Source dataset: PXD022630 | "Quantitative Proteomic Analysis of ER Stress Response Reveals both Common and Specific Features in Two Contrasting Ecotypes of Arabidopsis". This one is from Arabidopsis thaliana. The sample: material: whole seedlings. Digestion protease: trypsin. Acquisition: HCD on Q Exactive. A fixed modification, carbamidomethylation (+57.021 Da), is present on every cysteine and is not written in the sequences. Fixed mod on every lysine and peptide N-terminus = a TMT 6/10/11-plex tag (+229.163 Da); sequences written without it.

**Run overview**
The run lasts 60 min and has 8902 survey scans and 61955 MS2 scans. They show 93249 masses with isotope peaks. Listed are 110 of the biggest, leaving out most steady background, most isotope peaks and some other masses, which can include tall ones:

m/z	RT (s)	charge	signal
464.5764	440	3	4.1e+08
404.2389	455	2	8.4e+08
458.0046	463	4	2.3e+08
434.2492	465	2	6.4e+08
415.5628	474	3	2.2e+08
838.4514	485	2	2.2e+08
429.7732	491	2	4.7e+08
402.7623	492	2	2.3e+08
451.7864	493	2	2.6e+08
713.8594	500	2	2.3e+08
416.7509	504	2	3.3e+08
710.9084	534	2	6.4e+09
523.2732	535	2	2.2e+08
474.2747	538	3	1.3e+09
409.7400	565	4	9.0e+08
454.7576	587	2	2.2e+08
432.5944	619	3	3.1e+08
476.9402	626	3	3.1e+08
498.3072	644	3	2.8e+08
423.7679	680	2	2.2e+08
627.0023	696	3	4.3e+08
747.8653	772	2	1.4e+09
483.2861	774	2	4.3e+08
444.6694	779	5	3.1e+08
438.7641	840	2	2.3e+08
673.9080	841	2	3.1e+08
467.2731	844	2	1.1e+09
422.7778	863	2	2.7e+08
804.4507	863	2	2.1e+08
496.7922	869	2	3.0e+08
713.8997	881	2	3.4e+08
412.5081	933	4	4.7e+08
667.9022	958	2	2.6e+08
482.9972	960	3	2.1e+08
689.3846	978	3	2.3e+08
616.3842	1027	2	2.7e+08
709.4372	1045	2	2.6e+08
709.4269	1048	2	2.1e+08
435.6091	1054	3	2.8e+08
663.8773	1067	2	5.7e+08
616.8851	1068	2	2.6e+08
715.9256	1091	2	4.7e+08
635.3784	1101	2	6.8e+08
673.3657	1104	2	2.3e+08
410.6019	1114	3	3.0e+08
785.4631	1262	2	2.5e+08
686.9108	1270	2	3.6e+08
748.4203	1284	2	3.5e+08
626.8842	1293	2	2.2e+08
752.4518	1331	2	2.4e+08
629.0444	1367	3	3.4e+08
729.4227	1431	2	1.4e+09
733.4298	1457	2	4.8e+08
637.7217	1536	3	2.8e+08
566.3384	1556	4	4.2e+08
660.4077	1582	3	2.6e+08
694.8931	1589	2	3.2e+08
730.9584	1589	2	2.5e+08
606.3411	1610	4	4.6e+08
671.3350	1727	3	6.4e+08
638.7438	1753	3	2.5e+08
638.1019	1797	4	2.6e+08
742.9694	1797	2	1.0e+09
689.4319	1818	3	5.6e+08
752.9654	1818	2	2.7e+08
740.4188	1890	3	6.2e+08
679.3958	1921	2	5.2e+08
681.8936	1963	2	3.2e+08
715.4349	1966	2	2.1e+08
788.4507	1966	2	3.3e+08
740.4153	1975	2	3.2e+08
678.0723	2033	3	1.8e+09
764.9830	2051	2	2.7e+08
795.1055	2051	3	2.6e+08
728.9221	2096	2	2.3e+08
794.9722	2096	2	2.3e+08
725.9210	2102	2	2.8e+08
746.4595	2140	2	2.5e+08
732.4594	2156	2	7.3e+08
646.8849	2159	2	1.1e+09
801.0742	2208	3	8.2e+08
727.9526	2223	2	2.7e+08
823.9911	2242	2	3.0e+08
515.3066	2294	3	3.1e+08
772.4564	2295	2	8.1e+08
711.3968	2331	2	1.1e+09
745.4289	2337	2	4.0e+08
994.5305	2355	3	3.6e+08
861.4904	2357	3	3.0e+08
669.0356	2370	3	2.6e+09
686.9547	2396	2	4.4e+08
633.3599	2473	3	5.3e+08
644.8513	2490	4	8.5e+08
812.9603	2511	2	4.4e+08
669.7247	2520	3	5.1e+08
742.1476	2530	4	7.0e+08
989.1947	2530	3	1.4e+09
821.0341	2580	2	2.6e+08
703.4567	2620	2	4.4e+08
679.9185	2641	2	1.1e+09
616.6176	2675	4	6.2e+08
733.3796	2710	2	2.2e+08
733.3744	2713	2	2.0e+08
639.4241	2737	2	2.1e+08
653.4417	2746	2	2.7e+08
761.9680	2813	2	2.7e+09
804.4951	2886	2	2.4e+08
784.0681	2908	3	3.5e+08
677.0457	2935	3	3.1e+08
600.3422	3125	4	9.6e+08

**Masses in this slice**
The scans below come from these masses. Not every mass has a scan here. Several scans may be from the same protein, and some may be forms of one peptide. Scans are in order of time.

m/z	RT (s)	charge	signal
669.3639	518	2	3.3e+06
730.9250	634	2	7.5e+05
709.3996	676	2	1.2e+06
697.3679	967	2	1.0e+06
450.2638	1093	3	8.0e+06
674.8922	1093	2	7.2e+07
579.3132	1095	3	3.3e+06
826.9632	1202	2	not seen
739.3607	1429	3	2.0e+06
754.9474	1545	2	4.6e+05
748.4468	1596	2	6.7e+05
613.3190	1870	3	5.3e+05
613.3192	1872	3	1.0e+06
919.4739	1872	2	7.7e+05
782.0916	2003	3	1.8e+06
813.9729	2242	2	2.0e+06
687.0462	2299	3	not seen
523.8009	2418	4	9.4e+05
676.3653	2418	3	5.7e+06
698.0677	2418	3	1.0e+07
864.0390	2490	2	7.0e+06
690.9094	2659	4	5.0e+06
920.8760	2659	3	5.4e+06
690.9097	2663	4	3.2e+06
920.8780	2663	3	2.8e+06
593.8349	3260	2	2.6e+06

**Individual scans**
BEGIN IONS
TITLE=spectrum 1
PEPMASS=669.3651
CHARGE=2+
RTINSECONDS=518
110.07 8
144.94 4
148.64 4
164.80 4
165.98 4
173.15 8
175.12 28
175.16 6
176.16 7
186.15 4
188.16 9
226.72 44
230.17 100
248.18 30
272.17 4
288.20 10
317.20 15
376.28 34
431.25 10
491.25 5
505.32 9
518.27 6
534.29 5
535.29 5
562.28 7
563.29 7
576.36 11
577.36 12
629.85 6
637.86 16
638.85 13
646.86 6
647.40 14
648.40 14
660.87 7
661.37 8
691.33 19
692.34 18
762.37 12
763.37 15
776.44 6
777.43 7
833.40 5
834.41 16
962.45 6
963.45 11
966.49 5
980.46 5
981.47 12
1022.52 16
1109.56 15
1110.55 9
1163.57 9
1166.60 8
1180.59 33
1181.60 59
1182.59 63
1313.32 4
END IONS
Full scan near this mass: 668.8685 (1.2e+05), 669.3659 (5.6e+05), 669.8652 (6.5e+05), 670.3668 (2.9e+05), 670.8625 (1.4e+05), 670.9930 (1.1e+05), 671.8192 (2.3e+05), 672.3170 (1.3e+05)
What each peak is:
mz,ion
230.17,tag ion
376.28,y1
691.33,b5
317.20,b1
647.40,y4
762.37,b6
576.36,y3
431.25,b3
505.32,y2
562.28,b4
962.45,b8
776.44,y5
833.40,b7
534.29,a4
Match: SGGMEAAEK
Confidence: 99%
Protein: DEAD-box ATP-dependent RNA helicase 7 (RH7, Q39189)

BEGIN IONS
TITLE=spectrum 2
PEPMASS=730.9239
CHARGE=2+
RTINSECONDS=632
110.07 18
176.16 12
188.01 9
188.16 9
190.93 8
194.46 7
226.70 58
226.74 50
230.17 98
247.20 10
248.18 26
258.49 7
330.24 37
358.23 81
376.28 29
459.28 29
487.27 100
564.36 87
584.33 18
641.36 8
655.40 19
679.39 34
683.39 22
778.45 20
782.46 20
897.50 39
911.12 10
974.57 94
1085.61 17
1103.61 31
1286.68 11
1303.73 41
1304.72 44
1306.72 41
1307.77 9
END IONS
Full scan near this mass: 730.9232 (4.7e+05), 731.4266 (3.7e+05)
What each peak is:
mz,ion
487.27,b2
230.17,tag ion
974.57,y7
564.36,y3
358.23,b1
897.50,b6
330.24,a1
679.39,y4
1103.61,y8
376.28,y1
459.28,a2
683.39,b4
782.46,b5
778.45,y5
655.40,a4
584.33,b3
Match: QEPVVDSTK
Confidence: 90%
Protein: a variant or close relative of LUC7 related protein (UNE6, A0A1I9LRM4)

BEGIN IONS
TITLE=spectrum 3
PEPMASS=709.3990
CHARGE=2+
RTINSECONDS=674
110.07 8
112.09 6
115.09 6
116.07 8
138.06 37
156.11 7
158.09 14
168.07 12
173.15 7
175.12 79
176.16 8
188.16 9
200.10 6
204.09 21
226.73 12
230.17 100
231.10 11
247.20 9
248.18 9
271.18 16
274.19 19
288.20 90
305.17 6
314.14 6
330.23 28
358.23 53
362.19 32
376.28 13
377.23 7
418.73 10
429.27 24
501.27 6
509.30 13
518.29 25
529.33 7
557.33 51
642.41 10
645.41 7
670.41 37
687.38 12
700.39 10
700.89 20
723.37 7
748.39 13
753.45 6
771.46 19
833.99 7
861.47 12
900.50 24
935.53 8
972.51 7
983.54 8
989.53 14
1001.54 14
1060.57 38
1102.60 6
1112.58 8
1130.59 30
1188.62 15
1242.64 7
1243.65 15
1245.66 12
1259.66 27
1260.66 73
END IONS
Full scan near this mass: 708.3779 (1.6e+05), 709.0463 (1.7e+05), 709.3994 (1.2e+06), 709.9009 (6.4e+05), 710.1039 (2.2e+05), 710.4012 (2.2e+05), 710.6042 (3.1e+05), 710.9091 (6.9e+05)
What each peak is:
mz,ion
230.17,tag ion
288.20,y2
175.12,y1
358.23,b1
557.33,b3
1060.57,y9
670.41,b4
1130.59,b8
330.23,a1
518.29,y4
900.50,b6
429.27,b2
700.89,parent-NH3++
771.46,b5
271.18,y2-NH3
158.09,y1-NH3
989.53,y8
748.39,y6
861.47,y7
231.10,internal TE
642.41,a4
700.39,parent-H2O++
1112.58,b8-H2O
983.54,b7-H2O
529.33,a3
972.51,y8-NH3
1102.60,a8
200.10,internal AQ
112.09,imm. R-NH3
753.45,b5-H2O
Match: QAQITETEIR
Confidence: 90%
Protein: Serine/threonine-protein phosphatase PP1 isozyme 6 (TOPP6, P48486)

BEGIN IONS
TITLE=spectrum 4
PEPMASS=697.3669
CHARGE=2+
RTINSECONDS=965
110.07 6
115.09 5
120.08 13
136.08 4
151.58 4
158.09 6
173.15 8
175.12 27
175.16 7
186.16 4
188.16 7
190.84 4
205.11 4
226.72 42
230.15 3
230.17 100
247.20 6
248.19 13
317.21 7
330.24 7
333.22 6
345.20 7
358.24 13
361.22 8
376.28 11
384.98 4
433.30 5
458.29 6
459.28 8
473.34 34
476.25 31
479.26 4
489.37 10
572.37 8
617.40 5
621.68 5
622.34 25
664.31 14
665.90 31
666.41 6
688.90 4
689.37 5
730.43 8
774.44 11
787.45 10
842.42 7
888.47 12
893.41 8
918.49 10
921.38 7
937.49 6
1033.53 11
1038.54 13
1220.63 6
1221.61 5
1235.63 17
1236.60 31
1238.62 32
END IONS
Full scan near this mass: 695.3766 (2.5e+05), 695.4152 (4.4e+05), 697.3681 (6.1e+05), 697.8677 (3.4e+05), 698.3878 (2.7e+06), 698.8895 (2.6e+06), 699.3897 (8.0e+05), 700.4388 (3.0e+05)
What each peak is:
mz,ion
230.17,tag ion
473.34,y2
476.25,b2
664.31,b4
376.28,y1
1033.53,y7
787.45,y5
918.49,y6
730.43,y4
361.22,b1
333.22,a1
Match: MDMGPCPK
Confidence: 99%
Protein: LUC7 related protein (UNE6, A0A1I9LRM4)

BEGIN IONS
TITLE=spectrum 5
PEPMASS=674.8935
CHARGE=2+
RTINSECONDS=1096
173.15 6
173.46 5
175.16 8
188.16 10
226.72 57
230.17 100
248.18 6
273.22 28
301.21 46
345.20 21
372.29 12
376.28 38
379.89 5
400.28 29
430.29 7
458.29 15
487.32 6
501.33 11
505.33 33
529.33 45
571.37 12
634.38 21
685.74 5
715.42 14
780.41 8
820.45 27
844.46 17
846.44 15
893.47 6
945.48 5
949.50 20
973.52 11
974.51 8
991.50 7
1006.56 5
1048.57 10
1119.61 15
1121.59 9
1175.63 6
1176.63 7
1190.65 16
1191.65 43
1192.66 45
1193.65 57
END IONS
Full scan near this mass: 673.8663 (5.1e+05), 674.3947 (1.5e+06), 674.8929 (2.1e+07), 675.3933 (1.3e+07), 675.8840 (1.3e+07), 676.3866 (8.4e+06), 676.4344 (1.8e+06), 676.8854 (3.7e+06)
What each peak is:
mz,ion
230.17,tag ion
301.21,b1
529.33,b3
376.28,y1
505.33,y2
400.28,b2
273.22,a1
820.45,y4
634.38,y3
949.50,y5
844.46,b5
715.42,b4
372.29,a2
973.52,b6
501.33,a3
1048.57,y6
974.51,b6 isotope
487.32,y2-H2O
Match: AVEWEEK
Confidence: 95%
Protein: Cytochrome c-1 (CYTC-1, O23138)

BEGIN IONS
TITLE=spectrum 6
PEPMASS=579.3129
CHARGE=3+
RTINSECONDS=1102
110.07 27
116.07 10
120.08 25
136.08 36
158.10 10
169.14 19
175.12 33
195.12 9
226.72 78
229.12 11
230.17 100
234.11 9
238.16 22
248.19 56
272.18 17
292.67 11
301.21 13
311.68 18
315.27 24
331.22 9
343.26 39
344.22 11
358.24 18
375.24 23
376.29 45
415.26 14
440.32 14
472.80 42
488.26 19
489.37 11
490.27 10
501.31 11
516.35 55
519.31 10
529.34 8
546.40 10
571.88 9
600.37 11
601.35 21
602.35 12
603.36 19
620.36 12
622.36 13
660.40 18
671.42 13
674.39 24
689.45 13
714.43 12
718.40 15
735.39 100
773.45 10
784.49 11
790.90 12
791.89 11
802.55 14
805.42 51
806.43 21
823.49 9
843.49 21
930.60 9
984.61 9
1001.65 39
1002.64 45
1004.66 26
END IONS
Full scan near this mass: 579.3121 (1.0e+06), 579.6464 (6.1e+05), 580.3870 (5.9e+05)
What each peak is:
mz,ion
230.17,tag ion
735.39,b5
805.42,y7
175.12,y1
375.24,y3
806.43,y7 isotope
603.36,y5
718.40,y6
602.35,b4-H2O
620.36,b4
519.31,b3
158.10,y1-NH3
490.27,y4
331.22,b1
Match: TTSTDPVSDIDVTR
Confidence: 99%
Protein: Villin-4 (VLN4, O65570)

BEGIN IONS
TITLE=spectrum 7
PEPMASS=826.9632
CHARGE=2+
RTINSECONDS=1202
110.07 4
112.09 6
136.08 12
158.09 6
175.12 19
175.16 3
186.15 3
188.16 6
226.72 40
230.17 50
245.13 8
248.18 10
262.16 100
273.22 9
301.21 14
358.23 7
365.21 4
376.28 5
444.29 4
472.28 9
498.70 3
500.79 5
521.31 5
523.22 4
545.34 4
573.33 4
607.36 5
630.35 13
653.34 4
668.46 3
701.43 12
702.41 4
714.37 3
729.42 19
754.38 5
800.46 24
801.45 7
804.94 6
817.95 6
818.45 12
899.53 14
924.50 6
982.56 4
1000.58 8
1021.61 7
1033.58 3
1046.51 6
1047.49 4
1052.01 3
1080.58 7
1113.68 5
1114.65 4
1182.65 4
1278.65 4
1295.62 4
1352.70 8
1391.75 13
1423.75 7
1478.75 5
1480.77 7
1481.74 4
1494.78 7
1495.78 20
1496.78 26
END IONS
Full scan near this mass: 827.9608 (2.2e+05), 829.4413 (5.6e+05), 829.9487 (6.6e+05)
What each peak is:
mz,ion
262.16,y2
230.17,tag ion
800.46,b7
175.12,y1
729.42,b6
899.53,b8
301.21,b1
630.35,b5
1391.75,b12
136.08,imm. Y
701.43,a6
818.45,parent-NH3++
273.22,a1
472.28,b3
1000.58,b9
245.13,y2-NH3
1352.70,y13
1080.58,y10
358.23,b2
801.45,b7 isotope
817.95,parent-H2O++
924.50,y8
158.09,y1-NH3
112.09,imm. R-NH3
1113.68,b10
754.38,y6
545.34,a4
523.22,y4-NH3
982.56,b9-H2O
573.33,b4
1278.65,y12-NH3
444.29,a3
653.34,y5
Match: AGNTGVAVTLYDSR
Confidence: 99%
Protein: DEAD-box ATP-dependent RNA helicase 7 (RH7, Q39189)

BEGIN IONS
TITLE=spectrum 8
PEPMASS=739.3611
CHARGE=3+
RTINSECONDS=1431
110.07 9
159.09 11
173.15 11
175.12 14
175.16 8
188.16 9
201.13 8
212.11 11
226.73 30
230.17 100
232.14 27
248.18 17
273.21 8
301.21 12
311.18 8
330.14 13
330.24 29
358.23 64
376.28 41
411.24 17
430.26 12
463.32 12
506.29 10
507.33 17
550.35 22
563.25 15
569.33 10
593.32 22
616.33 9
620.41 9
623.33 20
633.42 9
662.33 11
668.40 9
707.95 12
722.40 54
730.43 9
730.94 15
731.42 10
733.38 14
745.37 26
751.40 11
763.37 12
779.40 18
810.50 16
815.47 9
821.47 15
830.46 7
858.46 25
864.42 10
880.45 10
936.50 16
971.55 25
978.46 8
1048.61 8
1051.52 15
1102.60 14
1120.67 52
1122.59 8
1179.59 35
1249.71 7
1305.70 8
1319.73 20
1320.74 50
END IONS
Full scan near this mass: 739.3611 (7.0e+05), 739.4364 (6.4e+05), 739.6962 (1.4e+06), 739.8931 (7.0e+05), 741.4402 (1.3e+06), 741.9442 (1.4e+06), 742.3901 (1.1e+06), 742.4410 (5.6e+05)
What each peak is:
mz,ion
230.17,tag ion
232.14,y2
745.37,y7-H2O
593.32,b3
779.40,b4
563.25,y5
175.12,y1
330.14,y3-NH3
763.37,y7
662.33,y6
751.40,a4
159.09,imm. W
880.45,b5
864.42,y8
506.29,b2
978.46,y9
Match: FESWTQETNTTVSEDGR
Confidence: 99%
Protein: Villin-4 (VLN4, O65570)

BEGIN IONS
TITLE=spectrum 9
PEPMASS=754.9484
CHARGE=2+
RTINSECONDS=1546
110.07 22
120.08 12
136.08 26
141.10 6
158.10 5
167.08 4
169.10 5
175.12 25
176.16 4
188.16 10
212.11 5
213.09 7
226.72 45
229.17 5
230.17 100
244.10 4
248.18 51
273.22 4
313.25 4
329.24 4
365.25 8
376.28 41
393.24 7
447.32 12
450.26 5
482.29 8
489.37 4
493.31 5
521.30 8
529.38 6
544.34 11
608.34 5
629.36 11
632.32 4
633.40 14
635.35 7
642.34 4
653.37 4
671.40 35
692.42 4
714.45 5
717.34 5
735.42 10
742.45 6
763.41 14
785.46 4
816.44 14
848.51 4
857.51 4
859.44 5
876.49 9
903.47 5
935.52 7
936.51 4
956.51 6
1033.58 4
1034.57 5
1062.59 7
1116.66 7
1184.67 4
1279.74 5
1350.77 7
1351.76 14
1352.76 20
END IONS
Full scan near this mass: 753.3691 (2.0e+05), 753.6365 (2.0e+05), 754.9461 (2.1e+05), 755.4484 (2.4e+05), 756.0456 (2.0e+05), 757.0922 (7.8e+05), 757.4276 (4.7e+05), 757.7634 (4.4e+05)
What each peak is:
mz,ion
230.17,tag ion
376.28,y1
136.08,imm. Y
633.40,y3
763.41,b5
447.32,y2
735.42,a5
876.49,b6
521.30,b3
365.25,a1
1062.59,b7
1116.66,y8
635.35,b4
393.24,b1
450.26,b2
493.31,a3
1034.57,a7
Match: YGANQLWAK
Confidence: 99%
Protein: hypothetical protein (At5g66590, A0A5S9YHU9)

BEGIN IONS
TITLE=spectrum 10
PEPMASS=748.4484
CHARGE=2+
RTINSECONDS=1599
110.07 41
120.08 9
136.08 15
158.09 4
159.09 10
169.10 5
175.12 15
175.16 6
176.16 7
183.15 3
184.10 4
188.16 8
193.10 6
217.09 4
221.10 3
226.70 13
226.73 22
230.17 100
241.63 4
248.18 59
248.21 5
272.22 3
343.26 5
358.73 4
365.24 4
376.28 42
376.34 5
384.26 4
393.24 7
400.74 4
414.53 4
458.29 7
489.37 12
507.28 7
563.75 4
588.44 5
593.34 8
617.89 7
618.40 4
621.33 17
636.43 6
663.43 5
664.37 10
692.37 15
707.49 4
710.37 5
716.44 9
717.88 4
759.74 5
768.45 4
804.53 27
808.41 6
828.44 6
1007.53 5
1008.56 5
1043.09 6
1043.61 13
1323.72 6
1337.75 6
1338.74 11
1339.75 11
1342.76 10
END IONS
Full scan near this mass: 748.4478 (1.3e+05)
What each peak is:
mz,ion
230.17,tag ion
376.28,y1
804.53,y5
621.33,b3
136.08,imm. Y
692.37,b4
489.37,y2
664.37,a4
120.08,imm. F
593.34,a3
393.24,b1
507.28,b2
636.43,y3
1007.53,b7
365.24,a1
Match: YNNAPAFLK
Confidence: 99%
Protein: L-gulonolactone oxidase 2 (GULLO2, Q6NQ66)

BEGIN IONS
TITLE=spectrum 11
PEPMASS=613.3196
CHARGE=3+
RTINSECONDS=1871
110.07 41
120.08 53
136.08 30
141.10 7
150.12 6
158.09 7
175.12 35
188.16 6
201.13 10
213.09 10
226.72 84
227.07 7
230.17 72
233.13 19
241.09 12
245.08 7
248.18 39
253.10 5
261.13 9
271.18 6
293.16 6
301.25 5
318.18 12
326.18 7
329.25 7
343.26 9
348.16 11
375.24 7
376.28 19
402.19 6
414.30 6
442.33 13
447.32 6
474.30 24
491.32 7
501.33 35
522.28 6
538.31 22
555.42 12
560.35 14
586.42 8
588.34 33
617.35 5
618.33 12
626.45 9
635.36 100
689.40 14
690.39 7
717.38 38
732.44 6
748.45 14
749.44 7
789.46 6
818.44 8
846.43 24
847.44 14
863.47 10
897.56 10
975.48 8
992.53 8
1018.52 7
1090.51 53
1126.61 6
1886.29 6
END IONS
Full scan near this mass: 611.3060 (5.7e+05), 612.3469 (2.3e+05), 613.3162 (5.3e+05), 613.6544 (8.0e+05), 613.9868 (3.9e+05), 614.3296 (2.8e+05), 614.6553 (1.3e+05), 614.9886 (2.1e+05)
What each peak is:
mz,ion
635.36,y5
230.17,tag ion
1090.51,b7
120.08,imm. F
717.38,b4
175.12,y1
588.34,b3
136.08,imm. Y
474.30,b2
846.43,b5
538.31,y4
233.13,internal PY-CO
689.40,a4
560.35,a3
748.45,y6
847.44,b5 isotope
618.33,y5-NH3
318.18,y5++
348.16,internal PYS
201.13,internal SL
863.47,y7
261.13,internal PY
992.53,y8
975.48,b6
818.44,a5
326.18,internal DIP
375.24,y3
245.08,internal ED
749.44,y6 isotope
158.09,y1-NH3
227.07,internal ED-H2O
271.18,y2-NH3
617.35,y5-H2O
Match: PFNEEEDIPYSLR
Confidence: 99%
Protein: Regulator of chromosome condensation (RCC1) family protein (C24_LOCUS21845, A0A5S9Y3Q2)

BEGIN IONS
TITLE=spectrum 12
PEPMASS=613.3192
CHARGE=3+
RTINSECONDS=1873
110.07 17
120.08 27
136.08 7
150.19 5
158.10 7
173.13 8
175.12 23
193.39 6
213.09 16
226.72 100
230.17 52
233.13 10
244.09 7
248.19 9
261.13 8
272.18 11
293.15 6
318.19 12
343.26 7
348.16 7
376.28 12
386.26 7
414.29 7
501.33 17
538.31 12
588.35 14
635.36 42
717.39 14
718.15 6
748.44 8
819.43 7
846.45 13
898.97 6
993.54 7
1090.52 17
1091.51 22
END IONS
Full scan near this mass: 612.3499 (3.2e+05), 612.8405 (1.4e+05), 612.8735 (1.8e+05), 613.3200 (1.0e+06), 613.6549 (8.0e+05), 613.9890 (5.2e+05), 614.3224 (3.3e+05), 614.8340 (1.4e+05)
The same precursor as scan 11 and at about the same time. Recurring here: that scan's b4, b5, b7, y1, y4, y5, y5++ and y6.
What each peak is:
mz,ion
230.17,tag ion
635.36,y5
120.08,imm. F
175.12,y1
1091.51,b7 isotope
1090.52,b7
717.39,b4
588.35,b3
846.45,b5
318.19,y5++
538.31,y4
748.44,y6
136.08,imm. Y
348.16,internal PYS
158.10,y1-NH3
Match: PFNEEEDIPYSLR
Confidence: 99%
Protein: Regulator of chromosome condensation (RCC1) family protein (C24_LOCUS21845, A0A5S9Y3Q2)

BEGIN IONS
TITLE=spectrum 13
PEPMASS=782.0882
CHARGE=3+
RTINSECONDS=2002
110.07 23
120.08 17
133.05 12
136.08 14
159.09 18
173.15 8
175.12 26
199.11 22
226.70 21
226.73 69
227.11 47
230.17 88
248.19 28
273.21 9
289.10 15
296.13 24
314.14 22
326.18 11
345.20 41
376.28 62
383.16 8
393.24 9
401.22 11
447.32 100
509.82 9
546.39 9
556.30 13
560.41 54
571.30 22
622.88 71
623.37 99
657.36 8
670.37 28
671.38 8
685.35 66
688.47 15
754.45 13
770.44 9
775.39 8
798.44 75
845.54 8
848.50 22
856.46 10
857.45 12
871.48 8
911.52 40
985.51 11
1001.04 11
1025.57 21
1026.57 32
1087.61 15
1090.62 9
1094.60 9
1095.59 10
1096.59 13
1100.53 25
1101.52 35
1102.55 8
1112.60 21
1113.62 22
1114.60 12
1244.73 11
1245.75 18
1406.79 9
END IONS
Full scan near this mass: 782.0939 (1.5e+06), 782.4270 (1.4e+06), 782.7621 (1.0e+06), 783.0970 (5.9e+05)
What each peak is:
mz,ion
623.37,y8++ isotope
230.17,tag ion
622.88,y8++
345.20,b1
670.37,b4
175.12,y1
1100.53,b7
571.30,b3
159.09,imm. W
120.08,imm. F
1244.73,y8
401.22,y3
985.51,b6
856.46,b5
509.82,y6++
671.38,y9-H2O++
Match: DPEVWEDPEIFKPER
Confidence: 95%
Protein: Uncharacterized protein (At4g37330, A0A654FWD7)

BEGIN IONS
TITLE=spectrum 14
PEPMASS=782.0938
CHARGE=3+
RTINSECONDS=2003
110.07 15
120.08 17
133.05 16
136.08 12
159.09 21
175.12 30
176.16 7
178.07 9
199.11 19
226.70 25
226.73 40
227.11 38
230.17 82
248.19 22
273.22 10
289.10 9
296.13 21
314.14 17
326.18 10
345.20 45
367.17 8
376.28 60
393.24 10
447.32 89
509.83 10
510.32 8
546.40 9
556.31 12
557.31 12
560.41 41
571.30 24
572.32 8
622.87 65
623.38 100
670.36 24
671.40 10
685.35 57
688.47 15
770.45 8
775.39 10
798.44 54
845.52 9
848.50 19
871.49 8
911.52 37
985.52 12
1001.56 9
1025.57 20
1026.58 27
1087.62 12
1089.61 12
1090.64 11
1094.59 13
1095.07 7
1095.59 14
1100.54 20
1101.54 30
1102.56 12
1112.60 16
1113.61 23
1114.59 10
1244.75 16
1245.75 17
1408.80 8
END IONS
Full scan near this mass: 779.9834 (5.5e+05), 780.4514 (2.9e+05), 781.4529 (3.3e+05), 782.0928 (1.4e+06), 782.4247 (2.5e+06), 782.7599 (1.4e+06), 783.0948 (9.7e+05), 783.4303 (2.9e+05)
The same precursor as scan 13 and at about the same time. Recurring here: scan 13's b3, b4, b6, b7, y1, y6++, y8 and y8++.
What each peak is:
mz,ion
230.17,tag ion
622.87,y8++
345.20,b1
175.12,y1
670.36,b4
571.30,b3
159.09,imm. W
1100.54,b7
120.08,imm. F
1245.75,y8 isotope
1244.75,y8
985.52,b6
326.18,internal PEV
509.83,y6++
671.40,y9-H2O++
510.32,y6++ isotope
Match: DPEVWEDPEIFKPER
Confidence: 85%
Protein: Uncharacterized protein (At4g37330, A0A654FWD7)

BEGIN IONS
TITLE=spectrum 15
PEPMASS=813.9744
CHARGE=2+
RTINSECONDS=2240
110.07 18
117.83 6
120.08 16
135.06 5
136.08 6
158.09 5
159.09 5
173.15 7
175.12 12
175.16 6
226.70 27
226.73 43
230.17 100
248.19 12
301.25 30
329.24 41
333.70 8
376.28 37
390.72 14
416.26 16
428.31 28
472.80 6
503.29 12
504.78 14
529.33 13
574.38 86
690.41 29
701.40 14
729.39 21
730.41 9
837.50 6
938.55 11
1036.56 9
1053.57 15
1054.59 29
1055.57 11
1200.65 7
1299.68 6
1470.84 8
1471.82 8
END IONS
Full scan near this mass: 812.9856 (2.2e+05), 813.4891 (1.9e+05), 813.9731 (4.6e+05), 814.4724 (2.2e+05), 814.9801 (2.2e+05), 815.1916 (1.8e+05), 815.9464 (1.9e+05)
What each peak is:
mz,ion
230.17,tag ion
574.38,y3
329.24,b1
376.28,y1
301.25,a1
690.41,b4
428.31,b2
120.08,imm. F
1053.57,b7
938.55,b6
837.50,b5
Match: VVFDFTDPTK
Confidence: 99%
Protein: Serine/threonine protein phosphatase 2A 59 kDa regulatory subunit B' eta isoform (B'ETA, Q9LU89)

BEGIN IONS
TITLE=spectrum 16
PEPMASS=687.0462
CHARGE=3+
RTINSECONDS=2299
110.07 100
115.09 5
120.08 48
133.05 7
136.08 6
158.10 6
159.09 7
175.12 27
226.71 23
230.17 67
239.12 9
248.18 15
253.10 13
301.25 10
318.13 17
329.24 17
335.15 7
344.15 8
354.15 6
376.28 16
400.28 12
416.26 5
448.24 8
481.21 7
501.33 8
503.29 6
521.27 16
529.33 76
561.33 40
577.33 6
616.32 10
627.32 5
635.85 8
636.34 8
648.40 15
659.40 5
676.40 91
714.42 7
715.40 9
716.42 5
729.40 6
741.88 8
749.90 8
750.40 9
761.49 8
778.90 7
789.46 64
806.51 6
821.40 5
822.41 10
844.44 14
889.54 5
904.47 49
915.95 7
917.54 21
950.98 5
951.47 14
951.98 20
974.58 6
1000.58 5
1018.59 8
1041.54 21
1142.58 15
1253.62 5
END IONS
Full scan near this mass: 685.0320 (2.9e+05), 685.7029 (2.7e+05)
What each peak is:
mz,ion
110.07,imm. H
676.40,b4
529.33,b3
230.17,tag ion
904.47,y7
120.08,imm. F
561.33,y4
175.12,y1
1041.54,y8
917.54,b6
329.24,b1
318.13,y2-NH3
521.27,y8++
1142.58,y9
648.40,a4
253.10,internal HD
400.28,b2
301.25,a1
750.40,b11++ isotope
239.12,internal TH
636.34,b9++ isotope
448.24,y3
344.15,internal DLD
1018.59,b7
749.90,b11++
635.85,b9++
501.33,a3
481.21,internal HDLD
335.15,y2
133.05,imm. C(cam)
158.10,y1-NH3
354.15,internal THD
889.54,a6
1000.58,b7-H2O
Match: VAEFLQTHDLDLICR
Confidence: 99%
Protein: Serine/threonine-protein phosphatase PP1 isozyme 6 (TOPP6, P48486)

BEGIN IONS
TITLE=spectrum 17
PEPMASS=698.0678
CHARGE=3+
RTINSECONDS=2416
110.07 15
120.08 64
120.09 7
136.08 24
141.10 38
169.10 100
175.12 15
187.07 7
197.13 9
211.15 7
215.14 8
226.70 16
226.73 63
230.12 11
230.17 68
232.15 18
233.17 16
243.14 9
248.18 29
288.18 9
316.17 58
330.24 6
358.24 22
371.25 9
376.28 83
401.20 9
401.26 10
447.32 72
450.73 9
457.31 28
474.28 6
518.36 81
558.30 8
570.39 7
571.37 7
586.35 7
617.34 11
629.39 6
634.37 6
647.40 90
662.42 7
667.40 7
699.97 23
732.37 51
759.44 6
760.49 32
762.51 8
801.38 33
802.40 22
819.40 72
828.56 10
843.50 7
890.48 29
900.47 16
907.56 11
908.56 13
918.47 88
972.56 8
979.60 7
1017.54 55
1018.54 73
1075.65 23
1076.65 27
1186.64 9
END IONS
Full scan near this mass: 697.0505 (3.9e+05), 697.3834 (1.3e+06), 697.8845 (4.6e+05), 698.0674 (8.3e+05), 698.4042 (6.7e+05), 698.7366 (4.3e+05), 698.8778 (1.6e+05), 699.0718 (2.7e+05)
What each peak is:
mz,ion
169.10,internal PA
647.40,y4
918.47,b6
376.28,y1
518.36,y3
819.40,b5
447.32,y2
230.17,tag ion
120.08,imm. F
316.17,internal PAF
1017.54,b7
732.37,b4
141.10,internal PA-CO
801.38,b5-H2O
760.49,y5
890.48,a6
457.31,b2
1076.65,y8 isotope
1075.65,y8
802.40,b5-H2O isotope
358.24,b1
900.47,b6-H2O
617.34,b3
907.56,y6
197.13,internal VP
243.14,internal LE
215.14,internal LE-CO
558.30,internal PAFLE
330.24,a1
629.39,y4-H2O
Match: QVCDSVVPAFLEAAK
Confidence: 99%
Protein: DEAD-box ATP-dependent RNA helicase 7 (RH7, Q39189)

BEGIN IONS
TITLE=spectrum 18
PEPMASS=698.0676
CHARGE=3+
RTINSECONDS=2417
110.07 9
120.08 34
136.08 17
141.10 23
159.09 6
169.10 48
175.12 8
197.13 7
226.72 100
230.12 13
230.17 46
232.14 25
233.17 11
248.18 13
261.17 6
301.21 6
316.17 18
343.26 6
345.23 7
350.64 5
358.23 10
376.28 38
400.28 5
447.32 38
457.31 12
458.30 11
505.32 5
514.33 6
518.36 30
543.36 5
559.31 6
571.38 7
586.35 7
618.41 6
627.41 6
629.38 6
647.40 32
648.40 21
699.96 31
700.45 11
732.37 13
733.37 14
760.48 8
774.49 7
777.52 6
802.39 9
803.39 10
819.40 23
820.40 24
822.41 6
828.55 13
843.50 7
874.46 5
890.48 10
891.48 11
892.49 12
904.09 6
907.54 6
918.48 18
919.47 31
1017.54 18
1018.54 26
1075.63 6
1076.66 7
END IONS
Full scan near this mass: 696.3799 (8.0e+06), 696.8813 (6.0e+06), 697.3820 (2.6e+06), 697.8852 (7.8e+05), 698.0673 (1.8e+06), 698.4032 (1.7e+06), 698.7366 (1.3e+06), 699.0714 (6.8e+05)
Same precursor as scan 17 and at about the same time. Recurring here: that scan's b7, y1, y2, y3, y4, y5, y6 and y8.
What each peak is:
mz,ion
230.17,tag ion
376.28,y1
447.32,y2
120.08,imm. F
647.40,y4
518.36,y3
820.40,b5 isotope
819.40,b5
648.40,y4 isotope
1017.54,b7
316.17,internal PAF
918.48,b6
732.37,b4
457.31,b2
892.49,a6 2nd isotope
891.48,a6 isotope
358.23,b1
890.48,a6
802.39,b5-NH3
760.48,y5
1075.63,y8
629.38,y4-H2O
907.54,y6
Match: QVCDSVVPAFLEAAK
Confidence: 99%
Protein: DEAD-box ATP-dependent RNA helicase 7 (RH7, Q39189)

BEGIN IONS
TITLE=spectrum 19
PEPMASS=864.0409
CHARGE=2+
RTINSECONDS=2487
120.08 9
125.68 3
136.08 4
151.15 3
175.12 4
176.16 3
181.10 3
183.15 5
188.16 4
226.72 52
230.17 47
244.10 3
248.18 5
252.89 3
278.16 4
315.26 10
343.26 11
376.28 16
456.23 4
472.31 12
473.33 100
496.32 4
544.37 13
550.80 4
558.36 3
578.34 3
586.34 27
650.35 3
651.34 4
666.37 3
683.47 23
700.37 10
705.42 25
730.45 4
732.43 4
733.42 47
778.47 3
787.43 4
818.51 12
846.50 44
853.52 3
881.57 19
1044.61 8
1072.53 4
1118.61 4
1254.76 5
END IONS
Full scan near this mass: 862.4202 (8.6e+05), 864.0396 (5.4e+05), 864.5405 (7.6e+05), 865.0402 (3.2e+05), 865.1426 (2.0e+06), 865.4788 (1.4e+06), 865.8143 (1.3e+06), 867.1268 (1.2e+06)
What each peak is:
mz,ion
473.33,y2
733.42,b4
230.17,tag ion
846.50,b5
586.34,b3
705.42,a4
683.47,y4
881.57,y6
376.28,y1
472.31,b2
818.51,a5
343.26,b1
315.26,a1
120.08,imm. F
1044.61,b7
1254.76,b9
244.10,internal EN
558.36,a3
Match: IENFIPTPIPK
Confidence: 99%
Protein: Villin-4 (VLN4, O65570)

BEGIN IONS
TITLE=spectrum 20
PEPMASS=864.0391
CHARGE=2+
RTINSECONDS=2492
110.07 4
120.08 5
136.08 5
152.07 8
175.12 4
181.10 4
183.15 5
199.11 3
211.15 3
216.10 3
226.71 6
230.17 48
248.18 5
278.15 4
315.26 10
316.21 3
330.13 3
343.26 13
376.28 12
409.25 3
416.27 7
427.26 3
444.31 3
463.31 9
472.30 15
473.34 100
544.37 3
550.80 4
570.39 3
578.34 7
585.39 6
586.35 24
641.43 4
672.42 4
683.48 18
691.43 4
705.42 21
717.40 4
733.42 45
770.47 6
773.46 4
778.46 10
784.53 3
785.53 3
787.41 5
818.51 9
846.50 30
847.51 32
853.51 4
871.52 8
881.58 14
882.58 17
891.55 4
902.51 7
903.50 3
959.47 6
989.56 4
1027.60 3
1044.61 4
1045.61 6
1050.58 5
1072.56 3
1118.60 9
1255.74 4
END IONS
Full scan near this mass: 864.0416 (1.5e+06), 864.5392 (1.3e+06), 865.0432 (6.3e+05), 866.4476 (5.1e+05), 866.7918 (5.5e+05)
Same precursor as scan 19 and at about the same time. Shared peaks include scan 19's b3, b4, b5, b7, y1, y2, y4 and y6.
What each peak is:
mz,ion
473.34,y2
230.17,tag ion
733.42,b4
846.50,b5
586.35,b3
705.42,a4
683.48,y4
472.30,b2
881.58,y6
343.26,b1
376.28,y1
315.26,a1
818.51,a5
120.08,imm. F
183.15,internal IP-CO
1044.61,b7
181.10,internal PT-H2O
199.11,internal PT
409.25,internal IPTP
784.53,y5
211.15,internal IP
444.31,a2
Match: IENFIPTPIPK
Confidence: 99%
Protein: Villin-4 (VLN4, O65570)

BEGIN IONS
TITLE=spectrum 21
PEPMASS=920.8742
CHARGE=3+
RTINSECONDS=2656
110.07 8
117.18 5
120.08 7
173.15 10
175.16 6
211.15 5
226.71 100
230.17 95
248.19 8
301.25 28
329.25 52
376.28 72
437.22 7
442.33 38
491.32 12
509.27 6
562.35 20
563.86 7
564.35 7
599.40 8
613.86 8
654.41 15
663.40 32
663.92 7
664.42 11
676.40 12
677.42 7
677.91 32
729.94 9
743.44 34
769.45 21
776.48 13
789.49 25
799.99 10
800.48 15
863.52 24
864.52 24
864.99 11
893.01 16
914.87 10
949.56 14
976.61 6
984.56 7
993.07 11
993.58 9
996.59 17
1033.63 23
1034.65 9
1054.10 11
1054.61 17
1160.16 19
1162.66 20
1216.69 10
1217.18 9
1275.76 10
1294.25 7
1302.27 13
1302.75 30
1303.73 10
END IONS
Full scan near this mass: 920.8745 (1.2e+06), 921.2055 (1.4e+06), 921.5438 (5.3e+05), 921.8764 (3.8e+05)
What each peak is:
mz,ion
230.17,tag ion
376.28,y1
329.25,b1
442.33,b2
743.44,b9++
677.91,b8++
663.40,y4
301.25,a1
864.52,b11++
863.52,y6
1033.63,y8
769.45,b5
1162.66,y9
562.35,y3
1160.16,y17++
1054.61,y15++ isotope
996.59,y14++
893.01,b12++
654.41,b4
800.48,b10++ isotope
949.56,b13++
776.48,y5
491.32,y2
664.42,y4 isotope
993.07,b14++
1054.10,y15++
799.99,b10++
1216.69,y18++
914.87,parent-H2O+++
1275.76,y10
1217.18,y18++ isotope
993.58,b14++ isotope
1034.65,y8 isotope
984.56,b14-NH3++
563.86,b6++
976.61,y7
211.15,internal LP
Match: VLPDDKVEMIEGLSLTADK
Confidence: 99%
Protein: DEAD-box ATP-dependent RNA helicase 7 (RH7, Q39189)

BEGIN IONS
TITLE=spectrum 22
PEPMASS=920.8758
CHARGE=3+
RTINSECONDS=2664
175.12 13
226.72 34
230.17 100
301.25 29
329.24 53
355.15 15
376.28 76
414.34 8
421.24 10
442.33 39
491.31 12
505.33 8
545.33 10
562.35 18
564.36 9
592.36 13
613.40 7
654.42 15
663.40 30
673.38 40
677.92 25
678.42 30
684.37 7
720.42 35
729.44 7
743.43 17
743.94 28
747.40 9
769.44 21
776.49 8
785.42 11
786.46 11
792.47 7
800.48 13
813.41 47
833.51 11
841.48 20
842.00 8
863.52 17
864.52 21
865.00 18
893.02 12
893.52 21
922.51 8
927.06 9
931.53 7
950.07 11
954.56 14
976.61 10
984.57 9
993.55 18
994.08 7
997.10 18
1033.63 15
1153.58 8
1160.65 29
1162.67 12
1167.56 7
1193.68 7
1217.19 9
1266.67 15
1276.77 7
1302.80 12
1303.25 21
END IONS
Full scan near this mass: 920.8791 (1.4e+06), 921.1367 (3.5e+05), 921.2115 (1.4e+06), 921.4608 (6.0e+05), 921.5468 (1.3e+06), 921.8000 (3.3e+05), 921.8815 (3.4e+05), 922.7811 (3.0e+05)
The same precursor as scan 21 and at about the same time. The peaks in common include scan 21's y2, y3, y4, y5, y6, y7, y8 and y9.
What each peak is:
mz,ion
230.17,tag ion
376.28,y1
329.24,b1
442.33,b2
663.40,y4
678.42,b8++ isotope
301.25,a1
743.94,b9++ isotope
677.92,b8++
769.44,b5
893.52,b12++ isotope
864.52,b11++
562.35,y3
863.52,y6
743.43,b9++
654.42,b4
1033.63,y8
1162.67,y9
491.31,y2
893.02,b12++
976.61,y7
545.33,y3-NH3
984.57,b14-NH3++
776.49,y5
414.34,a2
613.40,b7++
Match: VLPDDKVEMIEGLSLTADK
Confidence: 99%
Protein: DEAD-box ATP-dependent RNA helicase 7 (RH7, Q39189)

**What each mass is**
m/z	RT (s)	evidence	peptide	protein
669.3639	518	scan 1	SGGMEAAEK	RH7
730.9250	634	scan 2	QEPVVDSTK	a variant or close relative of UNE6
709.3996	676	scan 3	QAQITETEIR	TOPP6
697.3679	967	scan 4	MDMGPCPK	UNE6
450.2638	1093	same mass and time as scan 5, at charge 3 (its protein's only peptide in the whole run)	AVEWEEK	CYTC-1 (rests on one peptide)
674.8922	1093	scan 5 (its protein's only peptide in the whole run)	AVEWEEK	CYTC-1 (rests on one peptide)
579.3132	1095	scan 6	TTSTDPVSDIDVTR	VLN4
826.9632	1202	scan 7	AGNTGVAVTLYDSR	RH7
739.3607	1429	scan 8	FESWTQETNTTVSEDGR	VLN4
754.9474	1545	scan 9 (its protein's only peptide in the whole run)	YGANQLWAK	hypothetical protein (A0A5S9YHU9) (rests on one peptide)
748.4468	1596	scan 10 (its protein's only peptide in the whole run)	YNNAPAFLK	GULLO2 (rests on one peptide)
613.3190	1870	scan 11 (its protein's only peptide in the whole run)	PFNEEEDIPYSLR	Regulator of chromosome condensation (RCC1) family protein (A0A5S9Y3Q2) (rests on one peptide)
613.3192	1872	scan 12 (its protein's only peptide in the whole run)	PFNEEEDIPYSLR	Regulator of chromosome condensation (RCC1) family protein (A0A5S9Y3Q2) (rests on one peptide)
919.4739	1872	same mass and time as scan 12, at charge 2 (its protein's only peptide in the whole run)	PFNEEEDIPYSLR	Regulator of chromosome condensation (RCC1) family protein (A0A5S9Y3Q2) (rests on one peptide)
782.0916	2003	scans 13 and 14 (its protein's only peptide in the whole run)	DPEVWEDPEIFKPER	Uncharacterized protein (A0A654FWD7) (rests on one peptide)
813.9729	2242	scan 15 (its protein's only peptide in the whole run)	VVFDFTDPTK	B'ETA (rests on one peptide)
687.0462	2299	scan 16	VAEFLQTHDLDLICR	TOPP6
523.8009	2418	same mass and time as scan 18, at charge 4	QVCDSVVPAFLEAAK	RH7
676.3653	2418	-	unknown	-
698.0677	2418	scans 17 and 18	QVCDSVVPAFLEAAK	RH7
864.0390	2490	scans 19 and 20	IENFIPTPIPK	VLN4
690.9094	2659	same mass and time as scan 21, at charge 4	VLPDDKVEMIEGLSLTADK	RH7
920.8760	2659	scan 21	VLPDDKVEMIEGLSLTADK	RH7
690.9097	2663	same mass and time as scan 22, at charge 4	VLPDDKVEMIEGLSLTADK	RH7
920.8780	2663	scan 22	VLPDDKVEMIEGLSLTADK	RH7
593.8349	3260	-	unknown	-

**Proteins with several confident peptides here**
- Scans 1, 7, 17, 18, 21 and 22: 4 peptides of DEAD-box ATP-dependent RNA helicase 7 (RH7, Q39189). These scans cover residues 440-453, 482-490, 493-507 and 570-588 of its 671 residues.
- Scans 2 and 4: 2 peptides of LUC7 related protein (UNE6, A0A1I9LRM4) or of its close relatives.
- Scans 3 and 16: 2 peptides of Serine/threonine-protein phosphatase PP1 isozyme 6 (TOPP6, P48486). These scans cover residues 24-33 and 229-243 of its 322 residues.
- Scans 6, 8, 19 and 20: 3 peptides of Villin-4 (VLN4, O65570). These scans cover residues 26-36, 341-357 and 922-935 of its 974 residues.